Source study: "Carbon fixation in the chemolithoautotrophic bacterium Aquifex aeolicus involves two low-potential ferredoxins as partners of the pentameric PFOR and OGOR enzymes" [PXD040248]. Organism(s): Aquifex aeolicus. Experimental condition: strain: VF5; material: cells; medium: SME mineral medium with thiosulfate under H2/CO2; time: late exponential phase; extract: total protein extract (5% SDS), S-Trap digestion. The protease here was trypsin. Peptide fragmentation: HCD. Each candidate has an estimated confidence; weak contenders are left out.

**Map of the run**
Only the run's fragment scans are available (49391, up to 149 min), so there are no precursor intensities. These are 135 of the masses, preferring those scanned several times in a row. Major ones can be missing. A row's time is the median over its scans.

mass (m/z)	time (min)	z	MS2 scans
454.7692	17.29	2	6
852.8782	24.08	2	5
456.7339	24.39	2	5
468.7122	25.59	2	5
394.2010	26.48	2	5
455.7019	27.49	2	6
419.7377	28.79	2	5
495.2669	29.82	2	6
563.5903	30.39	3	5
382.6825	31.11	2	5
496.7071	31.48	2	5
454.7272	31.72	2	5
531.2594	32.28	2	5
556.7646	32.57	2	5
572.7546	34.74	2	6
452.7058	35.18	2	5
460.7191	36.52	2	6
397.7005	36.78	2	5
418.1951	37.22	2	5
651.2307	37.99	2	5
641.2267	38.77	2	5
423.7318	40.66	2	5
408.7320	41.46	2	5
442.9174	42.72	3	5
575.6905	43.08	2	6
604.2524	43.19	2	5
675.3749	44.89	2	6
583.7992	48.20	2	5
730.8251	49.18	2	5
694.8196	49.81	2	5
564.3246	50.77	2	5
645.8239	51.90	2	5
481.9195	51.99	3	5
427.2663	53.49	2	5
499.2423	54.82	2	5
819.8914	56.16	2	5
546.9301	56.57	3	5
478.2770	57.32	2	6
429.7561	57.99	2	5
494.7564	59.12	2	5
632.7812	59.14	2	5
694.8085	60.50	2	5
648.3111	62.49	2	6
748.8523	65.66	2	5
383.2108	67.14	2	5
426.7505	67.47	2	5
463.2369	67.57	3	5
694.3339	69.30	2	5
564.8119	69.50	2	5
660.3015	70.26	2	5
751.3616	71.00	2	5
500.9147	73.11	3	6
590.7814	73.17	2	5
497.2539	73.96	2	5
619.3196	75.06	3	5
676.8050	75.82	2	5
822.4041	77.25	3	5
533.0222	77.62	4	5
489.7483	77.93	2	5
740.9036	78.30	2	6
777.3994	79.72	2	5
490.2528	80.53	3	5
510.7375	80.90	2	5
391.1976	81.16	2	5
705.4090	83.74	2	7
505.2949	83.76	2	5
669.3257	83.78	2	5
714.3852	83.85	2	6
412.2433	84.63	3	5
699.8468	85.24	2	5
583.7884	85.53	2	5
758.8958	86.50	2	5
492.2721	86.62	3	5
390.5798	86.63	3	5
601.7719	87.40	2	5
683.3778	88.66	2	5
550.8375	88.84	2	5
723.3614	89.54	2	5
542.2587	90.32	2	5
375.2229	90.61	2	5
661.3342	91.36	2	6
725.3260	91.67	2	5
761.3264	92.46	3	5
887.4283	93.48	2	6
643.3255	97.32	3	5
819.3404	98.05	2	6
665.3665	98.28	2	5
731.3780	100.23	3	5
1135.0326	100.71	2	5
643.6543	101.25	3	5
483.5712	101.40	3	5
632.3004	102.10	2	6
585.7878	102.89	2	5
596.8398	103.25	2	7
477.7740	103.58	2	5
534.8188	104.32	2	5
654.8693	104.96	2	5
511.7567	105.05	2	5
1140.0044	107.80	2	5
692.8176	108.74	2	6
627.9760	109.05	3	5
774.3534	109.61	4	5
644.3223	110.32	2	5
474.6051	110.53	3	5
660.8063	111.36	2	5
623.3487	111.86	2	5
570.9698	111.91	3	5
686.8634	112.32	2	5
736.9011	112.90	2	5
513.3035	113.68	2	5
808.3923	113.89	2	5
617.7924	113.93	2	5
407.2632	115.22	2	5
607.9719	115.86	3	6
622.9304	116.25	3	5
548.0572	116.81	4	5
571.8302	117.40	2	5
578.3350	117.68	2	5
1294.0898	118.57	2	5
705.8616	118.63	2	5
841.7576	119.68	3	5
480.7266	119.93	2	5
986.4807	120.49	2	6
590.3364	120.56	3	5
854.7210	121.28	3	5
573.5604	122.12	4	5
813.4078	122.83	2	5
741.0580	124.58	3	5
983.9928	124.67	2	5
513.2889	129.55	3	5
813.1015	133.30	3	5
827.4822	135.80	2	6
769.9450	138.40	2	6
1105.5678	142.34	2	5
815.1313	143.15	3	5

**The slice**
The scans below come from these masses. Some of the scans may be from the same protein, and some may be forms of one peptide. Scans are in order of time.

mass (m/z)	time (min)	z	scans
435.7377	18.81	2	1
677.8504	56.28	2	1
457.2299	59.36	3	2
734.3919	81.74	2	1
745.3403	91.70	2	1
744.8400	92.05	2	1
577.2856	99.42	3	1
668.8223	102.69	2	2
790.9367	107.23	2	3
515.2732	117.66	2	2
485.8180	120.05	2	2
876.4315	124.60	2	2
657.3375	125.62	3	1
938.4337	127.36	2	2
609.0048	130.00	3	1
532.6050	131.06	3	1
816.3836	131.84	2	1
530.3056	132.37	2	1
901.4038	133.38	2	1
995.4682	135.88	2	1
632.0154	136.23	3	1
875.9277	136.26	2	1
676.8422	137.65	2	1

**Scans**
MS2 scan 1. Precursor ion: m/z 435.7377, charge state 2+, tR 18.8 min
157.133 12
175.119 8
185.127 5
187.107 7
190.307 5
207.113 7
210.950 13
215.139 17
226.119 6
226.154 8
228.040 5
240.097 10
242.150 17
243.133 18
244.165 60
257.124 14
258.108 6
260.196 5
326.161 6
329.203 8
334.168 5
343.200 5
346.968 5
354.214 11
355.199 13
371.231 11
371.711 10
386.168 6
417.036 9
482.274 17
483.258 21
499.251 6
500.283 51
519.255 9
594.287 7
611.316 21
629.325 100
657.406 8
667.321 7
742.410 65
Peptide call: GALEQQPK, probability 99%
From: PLD phosphodiesterase domain-containing protein (aq_1852, O67704)
Fragment assignments: {"244.165": "y2", "500.283": "y4", "629.325": "y5", "742.410": "y6", "371.711": "y6²⁺", "242.150": "b3", "499.251": "b5", "226.154": "y2-H2O", "354.214": "y3-H2O", "355.199": "y3-NH3", "482.274": "y4-H2O", "483.258": "y4-NH3", "611.316": "y5-H2O", "157.133": "AL-CO internal", "185.127": "AL internal", "215.139": "LE-CO internal", "226.119": "QP internal", "240.097": "EQ-H2O internal", "243.133": "LE internal", "257.124": "QQ internal", "258.108": "EQ internal", "386.168": "EQQ internal"}

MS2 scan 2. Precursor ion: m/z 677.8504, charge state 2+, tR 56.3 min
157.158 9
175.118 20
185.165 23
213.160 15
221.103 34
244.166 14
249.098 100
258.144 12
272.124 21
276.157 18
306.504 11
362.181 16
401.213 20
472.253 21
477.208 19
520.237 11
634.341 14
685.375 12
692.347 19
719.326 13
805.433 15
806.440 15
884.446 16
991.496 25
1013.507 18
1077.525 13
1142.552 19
Peptide call: VIEEAQNVAPER, probability 99%
From: PLD phosphodiesterase domain-containing protein (aq_1852, O67704)
Fragment assignments: {"175.118": "y1", "401.213": "y3", "472.253": "y4", "685.375": "y6", "884.446": "y8", "1013.507": "y9", "1142.552": "y10", "213.160": "b2", "185.165": "a2"}

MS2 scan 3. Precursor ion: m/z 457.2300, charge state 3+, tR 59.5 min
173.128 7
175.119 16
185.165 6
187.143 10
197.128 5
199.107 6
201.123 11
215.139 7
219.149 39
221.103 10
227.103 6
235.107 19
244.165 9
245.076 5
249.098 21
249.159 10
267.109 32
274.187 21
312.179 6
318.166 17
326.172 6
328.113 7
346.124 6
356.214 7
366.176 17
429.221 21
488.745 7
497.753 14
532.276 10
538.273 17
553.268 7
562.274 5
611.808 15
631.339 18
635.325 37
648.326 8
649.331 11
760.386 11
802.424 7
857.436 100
Peptide call: FVEHPEVEEVR, probability 99%
From: tRNA (guanine-N(7)-)-methyltransferase (trmB, O66479)
Fragment assignments: {"175.119": "y1", "274.187": "y2", "532.276": "y4", "631.339": "y5", "760.386": "y6", "857.436": "y7", "429.221": "y7²⁺", "497.753": "y8²⁺", "562.274": "y9²⁺", "611.808": "y10²⁺", "488.745": "y8-H2O²⁺", "553.268": "y9-H2O²⁺", "219.149": "a2", "199.107": "PE-CO internal", "227.103": "PE internal", "249.098": "EH-H2O internal", "267.109": "EH internal", "326.172": "PEV internal", "366.176": "VEH internal"}

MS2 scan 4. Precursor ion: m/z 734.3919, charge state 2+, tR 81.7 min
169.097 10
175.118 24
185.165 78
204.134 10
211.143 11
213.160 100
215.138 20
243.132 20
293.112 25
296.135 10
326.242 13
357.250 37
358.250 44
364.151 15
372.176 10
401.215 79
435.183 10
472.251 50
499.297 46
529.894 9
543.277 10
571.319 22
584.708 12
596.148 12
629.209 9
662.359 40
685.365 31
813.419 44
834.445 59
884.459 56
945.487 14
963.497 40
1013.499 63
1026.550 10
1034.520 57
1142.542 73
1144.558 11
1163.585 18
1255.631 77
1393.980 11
Relative to scan 2, this peptide measures about 113.08 Da heavier. The peaks in common include scan 2's y1, y3, y4, y6, y8, y9 and y10. Moved by the same mass: that scan's b2 to 326.242 (b3 here).
Peptide call: IVIEEAQNVAPER, probability 99%
From: PLD phosphodiesterase domain-containing protein (aq_1852, O67704)
Fragment assignments: {"175.118": "y1", "401.215": "y3", "472.251": "y4", "571.319": "y5", "685.365": "y6", "813.419": "y7", "884.459": "y8", "1013.499": "y9", "1142.542": "y10", "1255.631": "y11", "213.160": "b2", "326.242": "b3", "185.165": "a2", "169.097": "AP internal", "215.138": "IE-CO internal", "243.132": "IE internal", "372.176": "IEE internal"}

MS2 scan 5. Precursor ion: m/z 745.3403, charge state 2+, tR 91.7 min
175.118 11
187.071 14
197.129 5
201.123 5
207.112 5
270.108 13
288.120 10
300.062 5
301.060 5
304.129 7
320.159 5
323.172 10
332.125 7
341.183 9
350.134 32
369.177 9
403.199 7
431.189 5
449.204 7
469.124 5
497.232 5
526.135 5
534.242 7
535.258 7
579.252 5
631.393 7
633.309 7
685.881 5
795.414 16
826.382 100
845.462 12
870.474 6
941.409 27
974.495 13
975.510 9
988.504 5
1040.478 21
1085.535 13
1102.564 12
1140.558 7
Peptide call: EGYVVDPYNNYR isolated at M+1, probability 99%
From: Glucanase (celY, O67401)
Fragment assignments: {"175.118": "y1", "826.382": "y6", "941.409": "y7", "1040.478": "y8", "187.071": "b2", "350.134": "b3", "449.204": "b4", "332.125": "b3-H2O", "431.189": "b4-H2O", "320.159": "GYV internal"}

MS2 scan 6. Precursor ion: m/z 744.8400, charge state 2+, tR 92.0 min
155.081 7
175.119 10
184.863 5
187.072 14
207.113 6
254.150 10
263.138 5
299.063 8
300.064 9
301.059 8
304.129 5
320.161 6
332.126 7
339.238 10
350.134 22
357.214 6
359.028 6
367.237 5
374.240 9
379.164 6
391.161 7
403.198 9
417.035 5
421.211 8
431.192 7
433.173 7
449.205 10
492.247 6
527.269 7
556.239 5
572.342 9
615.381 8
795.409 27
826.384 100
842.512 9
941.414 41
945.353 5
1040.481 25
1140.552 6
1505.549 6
Peptide call: EGYVVDPYNNYR, probability 99%
From: Glucanase (celY, O67401)
Fragment assignments: {"175.119": "y1", "826.384": "y6", "941.414": "y7", "1040.481": "y8", "187.072": "b2", "350.134": "b3", "449.205": "b4", "332.126": "b3-H2O", "431.192": "b4-H2O", "421.211": "a4", "263.138": "YV internal", "320.161": "GYV internal"}

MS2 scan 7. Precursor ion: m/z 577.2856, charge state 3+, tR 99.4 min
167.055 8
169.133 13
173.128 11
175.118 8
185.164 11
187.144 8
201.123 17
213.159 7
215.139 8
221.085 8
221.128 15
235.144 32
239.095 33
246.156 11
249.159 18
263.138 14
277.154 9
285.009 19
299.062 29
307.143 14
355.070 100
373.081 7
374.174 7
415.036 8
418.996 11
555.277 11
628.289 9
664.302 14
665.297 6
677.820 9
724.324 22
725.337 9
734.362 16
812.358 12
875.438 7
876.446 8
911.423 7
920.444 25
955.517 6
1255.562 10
Peptide call: VYLVNTEVFKDDC(+57.02)K, probability 99%
From: HTH tetR-type domain-containing protein (aq_321, O66658)
Fragment assignments: {"307.143": "y2", "665.297": "y5", "812.358": "y6", "911.423": "y7", "1255.562": "y10", "628.289": "y10²⁺", "677.820": "y11²⁺", "734.362": "y12²⁺", "263.138": "b2", "235.144": "a2"}

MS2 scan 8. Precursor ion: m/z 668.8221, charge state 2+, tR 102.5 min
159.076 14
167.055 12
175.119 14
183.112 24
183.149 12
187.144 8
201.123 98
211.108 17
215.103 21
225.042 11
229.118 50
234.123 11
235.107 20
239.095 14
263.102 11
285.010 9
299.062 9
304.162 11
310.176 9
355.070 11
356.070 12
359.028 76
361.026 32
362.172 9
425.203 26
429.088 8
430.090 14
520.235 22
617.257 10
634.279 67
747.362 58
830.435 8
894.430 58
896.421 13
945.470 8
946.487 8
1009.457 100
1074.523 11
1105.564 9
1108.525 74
Peptide call: EVVDFLNSEER, probability 99%
From: PLD phosphodiesterase domain-containing protein (aq_1852, O67704)
Fragment assignments: {"175.119": "y1", "304.162": "y2", "520.235": "y4", "634.279": "y5", "747.362": "y6", "894.430": "y7", "1009.457": "y8", "1108.525": "y9", "229.118": "b2", "617.257": "y5-NH3", "211.108": "b2-H2O", "310.176": "b3-H2O", "425.203": "b4-H2O", "201.123": "a2", "215.103": "VD internal", "235.107": "DF-CO internal", "263.102": "DF internal", "362.172": "VDF internal"}

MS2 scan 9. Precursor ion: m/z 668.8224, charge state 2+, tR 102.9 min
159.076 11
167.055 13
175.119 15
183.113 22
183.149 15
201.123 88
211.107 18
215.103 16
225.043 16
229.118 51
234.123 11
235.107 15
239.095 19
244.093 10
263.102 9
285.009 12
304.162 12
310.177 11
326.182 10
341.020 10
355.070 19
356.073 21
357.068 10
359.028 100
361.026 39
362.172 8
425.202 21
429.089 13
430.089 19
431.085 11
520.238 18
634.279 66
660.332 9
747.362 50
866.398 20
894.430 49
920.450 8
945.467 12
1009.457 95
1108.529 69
The same precursor as scan 8 and at about the same time. Recurring here: scan 8's y1, y2, y4, y5, y6, y7, y8 and y9.
Peptide call: EVVDFLNSEER, probability 99%
From: PLD phosphodiesterase domain-containing protein (aq_1852, O67704)
Fragment assignments: {"175.119": "y1", "304.162": "y2", "520.238": "y4", "634.279": "y5", "747.362": "y6", "894.430": "y7", "1009.457": "y8", "1108.529": "y9", "229.118": "b2", "211.107": "b2-H2O", "310.177": "b3-H2O", "425.202": "b4-H2O", "201.123": "a2", "215.103": "VD internal", "235.107": "DF-CO internal", "263.102": "DF internal", "362.172": "VDF internal"}

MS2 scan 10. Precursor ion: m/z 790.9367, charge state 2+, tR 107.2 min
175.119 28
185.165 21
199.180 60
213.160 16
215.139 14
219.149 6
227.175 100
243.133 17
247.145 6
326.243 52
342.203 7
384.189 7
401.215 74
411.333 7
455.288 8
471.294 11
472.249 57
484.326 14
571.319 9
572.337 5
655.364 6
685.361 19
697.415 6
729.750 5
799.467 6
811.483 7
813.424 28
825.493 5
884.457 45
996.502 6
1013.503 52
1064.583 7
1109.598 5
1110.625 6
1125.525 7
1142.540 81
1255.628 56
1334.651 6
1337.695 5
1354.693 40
Compared with scan 4, this peptide measures about 113.09 Da heavier. Shared peaks include scan 4's y4, y5, y6, y7, y8, y9, y10 and y11. Moved by the same mass: that scan's b2 to 326.243 (b3 here).
Peptide call: LIVIEEAQNVAPER, probability 99%
From: PLD phosphodiesterase domain-containing protein (aq_1852, O67704)
Fragment assignments: {"175.119": "y1", "401.215": "y3", "472.249": "y4", "571.319": "y5", "685.361": "y6", "813.424": "y7", "884.457": "y8", "1013.503": "y9", "1142.540": "y10", "1255.628": "y11", "1354.693": "y12", "227.175": "b2", "326.243": "b3", "697.415": "b6", "384.189": "y3-NH3", "1125.525": "y10-NH3", "199.180": "a2", "185.165": "IV-CO internal", "213.160": "IV internal", "215.139": "IE-CO internal", "243.133": "IE internal", "342.203": "VIE internal", "455.288": "IVIE internal"}

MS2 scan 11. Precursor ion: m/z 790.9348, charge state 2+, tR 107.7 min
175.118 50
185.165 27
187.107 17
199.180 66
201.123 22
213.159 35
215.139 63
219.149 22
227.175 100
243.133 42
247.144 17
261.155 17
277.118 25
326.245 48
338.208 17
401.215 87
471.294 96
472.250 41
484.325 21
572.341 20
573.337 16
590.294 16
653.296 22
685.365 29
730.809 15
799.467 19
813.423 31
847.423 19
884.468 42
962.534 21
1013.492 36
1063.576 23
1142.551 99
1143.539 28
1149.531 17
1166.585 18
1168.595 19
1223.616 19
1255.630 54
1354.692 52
Same precursor as scan 10 and at about the same time. The peaks in common include scan 10's y4, y6, y7, y8, y9, y10, y11 and y12.
Peptide call: LIVIEEAQNVAPER, probability 99%
From: PLD phosphodiesterase domain-containing protein (aq_1852, O67704)
Fragment assignments: {"175.118": "y1", "401.215": "y3", "472.250": "y4", "685.365": "y6", "813.423": "y7", "884.468": "y8", "1013.492": "y9", "1142.551": "y10", "1255.630": "y11", "1354.692": "y12", "227.175": "b2", "326.245": "b3", "199.180": "a2", "185.165": "IV-CO internal", "213.159": "IV internal", "215.139": "IE-CO internal", "243.133": "IE internal"}

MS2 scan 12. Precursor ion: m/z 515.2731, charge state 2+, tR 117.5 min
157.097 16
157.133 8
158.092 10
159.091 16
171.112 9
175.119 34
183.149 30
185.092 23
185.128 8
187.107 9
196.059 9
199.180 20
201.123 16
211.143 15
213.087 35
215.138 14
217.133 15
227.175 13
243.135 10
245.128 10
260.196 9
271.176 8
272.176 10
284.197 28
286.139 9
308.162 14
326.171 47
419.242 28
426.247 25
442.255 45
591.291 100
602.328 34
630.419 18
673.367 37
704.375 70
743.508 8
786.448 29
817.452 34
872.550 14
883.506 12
Peptide call: DPLLGDMIR, probability 99%
From: Motility protein A (motA, O67122)
Fragment assignments: {"175.119": "y1", "419.242": "y3", "591.291": "y5", "704.375": "y6", "817.452": "y7", "213.087": "b2", "326.171": "b3", "158.092": "y1-NH3", "271.176": "y2-NH3", "308.162": "b3-H2O", "185.092": "a2", "171.112": "LG internal", "183.149": "PL-CO internal", "199.180": "LL-CO internal", "211.143": "PL internal", "227.175": "LL internal", "284.197": "LLG internal", "286.139": "LGD internal"}

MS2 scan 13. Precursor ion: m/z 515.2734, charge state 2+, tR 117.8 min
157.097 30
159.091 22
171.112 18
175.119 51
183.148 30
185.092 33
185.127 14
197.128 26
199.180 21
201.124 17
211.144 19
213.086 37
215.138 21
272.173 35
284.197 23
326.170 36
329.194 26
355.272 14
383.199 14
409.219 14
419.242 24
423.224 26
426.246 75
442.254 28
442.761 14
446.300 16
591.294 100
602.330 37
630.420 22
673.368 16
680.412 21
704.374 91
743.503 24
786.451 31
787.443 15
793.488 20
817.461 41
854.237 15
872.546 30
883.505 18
Same precursor as scan 12 and at about the same time. The peaks in common include scan 12's b2, b3, y1, y3, y5, y6 and y7.
Peptide call: DPLLGDMIR, probability 99%
From: Motility protein A (motA, O67122)
Fragment assignments: {"175.119": "y1", "419.242": "y3", "591.294": "y5", "704.374": "y6", "817.461": "y7", "213.086": "b2", "326.170": "b3", "185.092": "a2", "284.197": "LLG internal"}

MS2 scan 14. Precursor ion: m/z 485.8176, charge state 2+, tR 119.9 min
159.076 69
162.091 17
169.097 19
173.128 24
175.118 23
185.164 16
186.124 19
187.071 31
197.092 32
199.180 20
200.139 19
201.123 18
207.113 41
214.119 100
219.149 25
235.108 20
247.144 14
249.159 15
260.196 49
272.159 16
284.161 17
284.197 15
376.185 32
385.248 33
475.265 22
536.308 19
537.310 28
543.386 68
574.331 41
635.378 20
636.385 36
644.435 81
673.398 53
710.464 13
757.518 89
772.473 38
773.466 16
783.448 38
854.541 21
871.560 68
Peptide call: VNLTGLILK, probability 99%
From: PLD phosphodiesterase domain-containing protein (aq_1852, O67704)
Fragment assignments: {"260.196": "y2", "543.386": "y5", "644.435": "y6", "757.518": "y7", "871.560": "y8", "214.119": "b2", "854.541": "y8-NH3", "197.092": "b2-NH3", "186.124": "a2", "272.159": "LTG internal", "284.197": "GLI internal"}

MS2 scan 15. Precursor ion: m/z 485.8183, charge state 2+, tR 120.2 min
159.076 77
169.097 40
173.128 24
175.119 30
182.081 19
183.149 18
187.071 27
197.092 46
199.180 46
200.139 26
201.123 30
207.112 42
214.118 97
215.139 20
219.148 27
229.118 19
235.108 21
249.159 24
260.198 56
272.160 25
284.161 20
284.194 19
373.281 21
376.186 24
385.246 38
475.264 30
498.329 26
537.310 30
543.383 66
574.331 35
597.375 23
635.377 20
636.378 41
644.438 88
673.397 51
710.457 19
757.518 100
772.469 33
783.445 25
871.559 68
The same precursor as scan 14 and at about the same time. Shared peaks include that scan's b2, y2, y5, y6, y7 and y8.
Peptide call: VNLTGLILK, probability 99%
From: PLD phosphodiesterase domain-containing protein (aq_1852, O67704)
Fragment assignments: {"260.198": "y2", "373.281": "y3", "543.383": "y5", "644.438": "y6", "757.518": "y7", "871.559": "y8", "214.118": "b2", "197.092": "b2-NH3", "272.160": "LTG internal", "284.194": "GLI internal", "385.246": "LTGL internal"}

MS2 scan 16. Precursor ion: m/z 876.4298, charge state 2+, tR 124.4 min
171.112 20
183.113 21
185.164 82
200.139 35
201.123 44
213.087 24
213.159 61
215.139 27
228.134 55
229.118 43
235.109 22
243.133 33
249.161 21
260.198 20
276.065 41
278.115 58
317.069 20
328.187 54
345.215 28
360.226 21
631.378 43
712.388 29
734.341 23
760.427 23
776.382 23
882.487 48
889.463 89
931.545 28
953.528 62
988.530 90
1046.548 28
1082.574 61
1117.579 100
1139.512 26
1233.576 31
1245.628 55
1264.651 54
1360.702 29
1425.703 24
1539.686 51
Peptide call: VLDC(+57.02)FEVEEGTLNVK, probability 99%
From: tRNA (guanine-N(7)-)-methyltransferase (trmB, O66479)
Fragment assignments: {"360.226": "y3", "631.378": "y6", "760.427": "y7", "889.463": "y8", "988.530": "y9", "1117.579": "y10", "1264.651": "y11", "1539.686": "y13", "213.159": "b2", "328.187": "b3", "185.164": "a2", "200.139": "LN-CO internal", "201.123": "LD-CO internal", "215.139": "TL internal", "228.134": "LN internal", "229.118": "LD internal", "276.065": "DC(+57.02) internal"}

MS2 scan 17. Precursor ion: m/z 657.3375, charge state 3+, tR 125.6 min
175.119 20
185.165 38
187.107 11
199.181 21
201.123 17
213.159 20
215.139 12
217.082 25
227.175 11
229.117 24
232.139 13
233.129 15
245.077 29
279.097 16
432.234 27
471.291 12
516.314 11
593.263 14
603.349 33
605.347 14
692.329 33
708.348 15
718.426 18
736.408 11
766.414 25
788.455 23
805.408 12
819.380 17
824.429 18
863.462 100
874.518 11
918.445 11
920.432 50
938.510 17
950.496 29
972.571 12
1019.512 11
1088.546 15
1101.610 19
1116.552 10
Peptide call: KEDGYVIDVSPYSEVLR isolated at M+1, probability 99%
From: tRNA (guanine-N(7)-)-methyltransferase (trmB, O66479)
Fragment assignments: {"175.119": "y1", "516.314": "y4", "603.349": "y5", "766.414": "y6", "863.462": "y7", "432.234": "y7²⁺", "950.496": "y8", "593.263": "b5", "692.329": "b6", "805.408": "b7", "920.432": "b8", "1019.512": "b9", "1088.546": "b10-H2O", "185.165": "VI-CO internal", "187.107": "VS internal", "201.123": "ID-CO internal", "213.159": "VI internal", "217.082": "SE internal", "229.117": "ID internal", "245.077": "ED internal"}

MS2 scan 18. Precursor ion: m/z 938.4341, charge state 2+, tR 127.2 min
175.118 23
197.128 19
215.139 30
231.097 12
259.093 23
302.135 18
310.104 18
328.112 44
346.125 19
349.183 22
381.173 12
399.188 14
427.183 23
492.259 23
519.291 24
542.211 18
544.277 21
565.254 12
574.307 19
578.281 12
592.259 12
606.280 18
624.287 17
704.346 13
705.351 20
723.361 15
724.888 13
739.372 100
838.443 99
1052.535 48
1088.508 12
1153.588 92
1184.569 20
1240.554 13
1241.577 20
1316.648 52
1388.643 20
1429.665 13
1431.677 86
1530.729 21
Peptide call: EESVDYTDVVGYAVSSR, probability 99%
From: PLD phosphodiesterase domain-containing protein (aq_1852, O67704)
Fragment assignments: {"175.118": "y1", "349.183": "y3", "519.291": "y5", "739.372": "y7", "838.443": "y8", "1052.535": "y10", "1153.588": "y11", "1316.648": "y12", "1431.677": "y13", "1530.729": "y14", "259.093": "b2", "346.125": "b3", "328.112": "b3-H2O", "427.183": "b4-H2O", "542.211": "b5-H2O", "231.097": "a2", "302.135": "SVD internal"}

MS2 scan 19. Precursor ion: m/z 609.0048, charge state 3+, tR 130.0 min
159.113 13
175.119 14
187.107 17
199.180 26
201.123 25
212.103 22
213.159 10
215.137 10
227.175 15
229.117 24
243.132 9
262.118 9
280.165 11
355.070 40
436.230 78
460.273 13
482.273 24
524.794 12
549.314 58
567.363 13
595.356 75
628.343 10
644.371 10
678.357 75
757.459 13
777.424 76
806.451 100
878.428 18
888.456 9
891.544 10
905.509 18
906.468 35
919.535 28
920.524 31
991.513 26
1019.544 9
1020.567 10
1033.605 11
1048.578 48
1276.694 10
Peptide call: RPVEIPNLEVEIGFGR, probability 99%
From: tRNA (guanine-N(7)-)-methyltransferase (trmB, O66479)
Fragment assignments: {"175.119": "y1", "436.230": "y4", "549.314": "y5", "678.357": "y6", "777.424": "y7", "906.468": "y8", "1019.544": "y9", "482.273": "b4", "595.356": "b5", "806.451": "b7", "919.535": "b8", "460.273": "b8²⁺", "1048.578": "b9", "524.794": "b9²⁺", "1276.694": "b11", "888.456": "y8-H2O", "567.363": "a5", "891.544": "a8", "201.123": "VE-CO internal", "212.103": "PN internal", "215.137": "EI-CO internal", "229.117": "VE internal", "243.132": "EI internal", "262.118": "GFG internal"}

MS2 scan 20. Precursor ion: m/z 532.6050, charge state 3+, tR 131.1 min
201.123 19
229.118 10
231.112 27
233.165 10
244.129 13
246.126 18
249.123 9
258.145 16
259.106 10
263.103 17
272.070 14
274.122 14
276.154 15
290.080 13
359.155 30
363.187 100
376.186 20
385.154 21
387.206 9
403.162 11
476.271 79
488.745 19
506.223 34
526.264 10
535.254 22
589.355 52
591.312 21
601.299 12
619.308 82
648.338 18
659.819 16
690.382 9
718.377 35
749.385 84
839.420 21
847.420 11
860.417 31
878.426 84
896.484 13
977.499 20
Peptide call: DKDFLVEC(+57.02)LLSEK, probability 99%
From: tRNA (guanine-N(7)-)-methyltransferase (trmB, O66479)
Fragment assignments: {"276.154": "y2", "363.187": "y3", "476.271": "y4", "589.355": "y5", "749.385": "y6", "878.426": "y7", "977.499": "y8", "244.129": "b2", "359.155": "b3", "506.223": "b4", "619.308": "b5", "718.377": "b6", "847.420": "b7", "258.145": "y2-H2O", "860.417": "y7-H2O", "601.299": "b5-H2O", "591.312": "a5", "690.382": "a6", "201.123": "LS internal", "229.118": "VE internal", "246.126": "C(+57.02)L-CO internal", "263.103": "DF internal", "272.070": "EC(+57.02)-H2O internal", "274.122": "C(+57.02)L internal", "290.080": "EC(+57.02) internal", "376.186": "DFL internal", "385.154": "EC(+57.02)L-H2O internal", "387.206": "C(+57.02)LL internal", "403.162": "EC(+57.02)L internal"}

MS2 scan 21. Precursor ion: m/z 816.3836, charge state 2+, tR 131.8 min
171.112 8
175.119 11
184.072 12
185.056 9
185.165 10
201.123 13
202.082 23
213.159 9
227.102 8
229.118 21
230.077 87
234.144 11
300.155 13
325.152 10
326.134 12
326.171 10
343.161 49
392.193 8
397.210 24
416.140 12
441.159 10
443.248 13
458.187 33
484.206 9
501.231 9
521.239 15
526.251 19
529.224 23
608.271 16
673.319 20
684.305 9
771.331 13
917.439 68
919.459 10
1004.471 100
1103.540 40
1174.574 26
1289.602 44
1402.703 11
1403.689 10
Peptide call: NDLDAVSPFFEYSK, probability 99%
From: PLD phosphodiesterase domain-containing protein (aq_1852, O67704)
Fragment assignments: {"234.144": "y2", "397.210": "y3", "526.251": "y4", "673.319": "y5", "917.439": "y7", "1004.471": "y8", "1103.540": "y9", "1174.574": "y10", "1289.602": "y11", "230.077": "b2", "343.161": "b3", "458.187": "b4", "529.224": "b5", "325.152": "b3-H2O", "326.134": "b3-NH3", "441.159": "b4-NH3", "202.082": "a2", "501.231": "a5", "171.112": "AV internal", "201.123": "DL-CO internal", "229.118": "DL internal", "300.155": "LDA internal", "392.193": "PFF internal", "521.239": "PFFE internal", "684.305": "PFFEY internal", "771.331": "PFFEYS internal"}

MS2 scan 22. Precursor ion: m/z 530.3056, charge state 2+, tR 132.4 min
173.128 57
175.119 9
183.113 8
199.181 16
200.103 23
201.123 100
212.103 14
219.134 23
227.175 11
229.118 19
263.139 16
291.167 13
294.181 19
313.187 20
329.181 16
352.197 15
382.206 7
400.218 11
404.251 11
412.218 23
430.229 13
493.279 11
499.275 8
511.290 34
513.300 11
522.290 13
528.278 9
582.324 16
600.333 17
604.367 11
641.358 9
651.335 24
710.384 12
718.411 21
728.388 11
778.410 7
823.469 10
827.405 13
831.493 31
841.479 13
Peptide call: SIQTVAQLLS, probability 99%
From: tRNA (guanine-N(7)-)-methyltransferase (trmB, O66479)
Fragment assignments: {"219.134": "y2", "201.123": "b2", "329.181": "b3", "430.229": "b4", "600.333": "b6", "728.388": "b7", "841.479": "b8", "513.300": "y5-H2O", "183.113": "b2-H2O", "412.218": "b4-H2O", "511.290": "b5-H2O", "582.324": "b6-H2O", "710.384": "b7-H2O", "823.469": "b8-H2O", "173.128": "a2", "199.181": "LL-CO internal", "200.103": "AQ internal", "227.175": "LL internal", "313.187": "AQL internal", "400.218": "QTVA internal"}

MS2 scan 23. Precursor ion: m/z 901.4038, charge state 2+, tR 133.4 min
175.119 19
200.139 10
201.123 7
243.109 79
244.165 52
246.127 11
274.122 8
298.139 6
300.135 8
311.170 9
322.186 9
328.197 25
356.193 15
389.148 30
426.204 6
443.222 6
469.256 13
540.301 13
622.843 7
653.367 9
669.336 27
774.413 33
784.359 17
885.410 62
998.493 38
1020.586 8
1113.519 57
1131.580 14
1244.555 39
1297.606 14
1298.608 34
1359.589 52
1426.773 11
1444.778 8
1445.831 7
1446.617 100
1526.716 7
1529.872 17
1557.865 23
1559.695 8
Peptide call: AGNLSDMDITDEAFFR, probability 99%
From: PLD phosphodiesterase domain-containing protein (aq_1852, O67704)
Fragment assignments: {"175.119": "y1", "322.186": "y2", "469.256": "y3", "669.336": "y5", "784.359": "y6", "885.410": "y7", "998.493": "y8", "1113.519": "y9", "1244.555": "y10", "1359.589": "y11", "1446.617": "y12", "1559.695": "y13", "243.109": "b3", "356.193": "b4", "443.222": "b5", "328.197": "a4", "201.123": "LS internal"}
Apparently also in the isolation window: RFEVLEPPYLLSIPK, 2+, precursor 901.02. Ions: y2 244.165, b6 774.413, b9 1131.580, b12 1444.778, b13 1557.865

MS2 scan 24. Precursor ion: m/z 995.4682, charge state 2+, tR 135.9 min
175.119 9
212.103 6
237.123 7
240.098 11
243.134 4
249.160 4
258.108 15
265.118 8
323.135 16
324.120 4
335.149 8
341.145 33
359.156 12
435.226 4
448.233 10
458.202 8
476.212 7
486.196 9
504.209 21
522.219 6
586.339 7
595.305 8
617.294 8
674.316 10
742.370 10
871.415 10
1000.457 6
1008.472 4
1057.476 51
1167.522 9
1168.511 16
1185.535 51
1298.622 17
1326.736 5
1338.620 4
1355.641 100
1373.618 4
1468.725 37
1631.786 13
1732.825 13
Peptide call: EQTYLGIQGEEFFLC(+57.02)R, probability 99%
From: PLD phosphodiesterase domain-containing protein (aq_1852, O67704)
Fragment assignments: {"175.119": "y1", "335.149": "y2", "448.233": "y3", "595.305": "y4", "742.370": "y5", "871.415": "y6", "1000.457": "y7", "1057.476": "y8", "1185.535": "y9", "1298.622": "y10", "1355.641": "y11", "1468.725": "y12", "1631.786": "y13", "1732.825": "y14", "258.108": "b2", "359.156": "b3", "522.219": "b4", "1167.522": "y9-H2O", "1168.511": "y9-NH3", "1338.620": "y11-NH3", "240.098": "b2-H2O", "341.145": "b3-H2O", "504.209": "b4-H2O", "617.294": "b5-H2O", "674.316": "b6-H2O", "237.123": "TY-CO internal", "265.118": "TY internal", "435.226": "TYLG internal"}

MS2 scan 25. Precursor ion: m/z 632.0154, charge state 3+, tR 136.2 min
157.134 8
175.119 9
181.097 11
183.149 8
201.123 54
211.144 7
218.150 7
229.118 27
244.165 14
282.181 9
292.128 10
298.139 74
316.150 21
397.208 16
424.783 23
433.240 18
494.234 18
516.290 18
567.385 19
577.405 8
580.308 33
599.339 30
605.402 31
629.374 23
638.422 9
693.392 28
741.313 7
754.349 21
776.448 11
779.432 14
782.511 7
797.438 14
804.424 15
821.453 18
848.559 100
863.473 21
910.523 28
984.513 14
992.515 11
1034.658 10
Peptide call: KEELVPTLYQLFSQAK, probability 99%
From: PLD phosphodiesterase domain-containing protein (aq_1852, O67704)
Fragment assignments: {"218.150": "y2", "433.240": "y4", "580.308": "y5", "693.392": "y6", "821.453": "y7", "984.513": "y8", "599.339": "b5", "797.438": "b7", "910.523": "b8", "201.123": "y2-NH3", "804.424": "y7-NH3", "779.432": "b7-H2O"}

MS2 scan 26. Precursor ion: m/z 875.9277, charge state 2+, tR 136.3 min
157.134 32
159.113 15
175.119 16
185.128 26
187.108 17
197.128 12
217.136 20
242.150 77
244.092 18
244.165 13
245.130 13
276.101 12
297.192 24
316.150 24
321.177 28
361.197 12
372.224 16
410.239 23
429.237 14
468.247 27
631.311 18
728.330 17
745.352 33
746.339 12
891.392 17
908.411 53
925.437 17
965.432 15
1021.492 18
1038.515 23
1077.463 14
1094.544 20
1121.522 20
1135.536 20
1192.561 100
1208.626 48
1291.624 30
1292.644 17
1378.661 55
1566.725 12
Peptide call: ALGMSVGNLYNYFSSK, probability 99%
From: HTH tetR-type domain-containing protein (aq_321, O66658)
Fragment assignments: {"321.177": "y3", "468.247": "y4", "631.311": "y5", "745.352": "y6", "908.411": "y7", "1021.492": "y8", "1135.536": "y9", "1192.561": "y10", "1291.624": "y11", "1378.661": "y12", "1566.725": "y14", "185.128": "b2", "242.150": "b3", "728.330": "y6-NH3", "891.392": "y7-NH3", "746.339": "y13-H2O²⁺", "157.134": "a2", "159.113": "SV-CO internal", "187.108": "SV internal", "276.101": "GMS internal"}

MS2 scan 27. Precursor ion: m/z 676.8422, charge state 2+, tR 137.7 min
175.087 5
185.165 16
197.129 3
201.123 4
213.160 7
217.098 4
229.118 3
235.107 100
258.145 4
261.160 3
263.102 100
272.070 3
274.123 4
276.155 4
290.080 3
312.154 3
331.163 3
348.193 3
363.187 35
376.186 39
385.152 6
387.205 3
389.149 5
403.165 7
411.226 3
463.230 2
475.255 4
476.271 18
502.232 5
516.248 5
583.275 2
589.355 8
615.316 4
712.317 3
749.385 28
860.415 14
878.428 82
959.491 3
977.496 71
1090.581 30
Against scan 20, the neutral mass is about 243.12 Da lighter. Shared peaks include scan 20's y2, y3, y4, y5, y6, y7 and y8. Shifted by that mass: that scan's b4 to 263.102 (b2 here), b5 to 376.186 (b3 here), b6 to 475.255 (b4 here).
Peptide call: DFLVEC(+57.02)LLSEK, probability 99%
From: tRNA (guanine-N(7)-)-methyltransferase (trmB, O66479)
Fragment assignments: {"276.155": "y2", "363.187": "y3", "476.271": "y4", "589.355": "y5", "749.385": "y6", "878.428": "y7", "977.496": "y8", "1090.581": "y9", "263.102": "b2", "376.186": "b3", "475.255": "b4", "258.145": "y2-H2O", "860.415": "y7-H2O", "959.491": "y8-H2O", "235.107": "a2", "348.193": "a3", "185.165": "LV-CO internal", "201.123": "LS internal", "213.160": "LV internal", "229.118": "VE internal", "261.160": "FL internal", "272.070": "EC(+57.02)-H2O internal", "274.123": "C(+57.02)L internal", "290.080": "EC(+57.02) internal", "385.152": "EC(+57.02)L-H2O internal", "387.205": "C(+57.02)LL internal", "389.149": "VEC(+57.02) internal", "403.165": "EC(+57.02)L internal", "502.232": "LVEC(+57.02) internal", "516.248": "EC(+57.02)LL internal"}

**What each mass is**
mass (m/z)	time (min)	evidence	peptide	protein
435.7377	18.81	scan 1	GALEQQPK	PLD phosphodiesterase domain-containing protein (O67704)
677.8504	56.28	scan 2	VIEEAQNVAPER	PLD phosphodiesterase domain-containing protein (O67704)
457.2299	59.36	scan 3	FVEHPEVEEVR	trmB
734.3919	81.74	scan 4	IVIEEAQNVAPER	PLD phosphodiesterase domain-containing protein (O67704)
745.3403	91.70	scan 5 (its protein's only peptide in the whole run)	EGYVVDPYNNYR isolated at M+1	celY (rests on one peptide)
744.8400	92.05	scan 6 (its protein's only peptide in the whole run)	EGYVVDPYNNYR	celY (rests on one peptide)
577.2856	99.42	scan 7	VYLVNTEVFKDDC(+57.02)K	HTH tetR-type domain-containing protein (O66658)
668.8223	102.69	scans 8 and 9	EVVDFLNSEER	PLD phosphodiesterase domain-containing protein (O67704)
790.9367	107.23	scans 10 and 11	LIVIEEAQNVAPER	PLD phosphodiesterase domain-containing protein (O67704)
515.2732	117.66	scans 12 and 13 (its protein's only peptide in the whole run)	DPLLGDMIR	motA (rests on one peptide)
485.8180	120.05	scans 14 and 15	VNLTGLILK	PLD phosphodiesterase domain-containing protein (O67704)
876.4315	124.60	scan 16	VLDC(+57.02)FEVEEGTLNVK	trmB
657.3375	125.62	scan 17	KEDGYVIDVSPYSEVLR isolated at M+1	trmB
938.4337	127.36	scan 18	EESVDYTDVVGYAVSSR	PLD phosphodiesterase domain-containing protein (O67704)
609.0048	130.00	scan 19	RPVEIPNLEVEIGFGR	trmB
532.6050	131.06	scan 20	DKDFLVEC(+57.02)LLSEK	trmB
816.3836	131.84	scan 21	NDLDAVSPFFEYSK	PLD phosphodiesterase domain-containing protein (O67704)
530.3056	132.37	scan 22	SIQTVAQLLS	trmB
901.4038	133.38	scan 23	AGNLSDMDITDEAFFR	PLD phosphodiesterase domain-containing protein (O67704)
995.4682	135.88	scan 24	EQTYLGIQGEEFFLC(+57.02)R	PLD phosphodiesterase domain-containing protein (O67704)
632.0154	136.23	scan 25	KEELVPTLYQLFSQAK	PLD phosphodiesterase domain-containing protein (O67704)
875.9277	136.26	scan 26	ALGMSVGNLYNYFSSK	HTH tetR-type domain-containing protein (O66658)
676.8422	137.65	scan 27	DFLVEC(+57.02)LLSEK	trmB

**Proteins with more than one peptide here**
- Scans 1, 2, 4, 8, 9, 10, 11, 14, 15, 18, 21, 23, 24 and 25: 11 peptides of PLD phosphodiesterase domain-containing protein (aq_1852, O67704). These scans cover residues 6-21, 55-70, 139-155, 170-185, 443-450, 454-464, 480-488, 502-515 and 576-589 of its 625 residues.
- Scans 3, 16, 17, 19, 20, 22 and 27: 7 peptides of tRNA (guanine-N(7)-)-methyltransferase (trmB, O66479). These scans cover residues 12-27, 147-161, 191-201, 240-252, 265-281 and 288-297 of its 297 residues.
- Scans 7 and 26: 2 peptides of HTH tetR-type domain-containing protein (aq_321, O66658). These scans cover residues 39-54 and 111-124 of its 198 residues.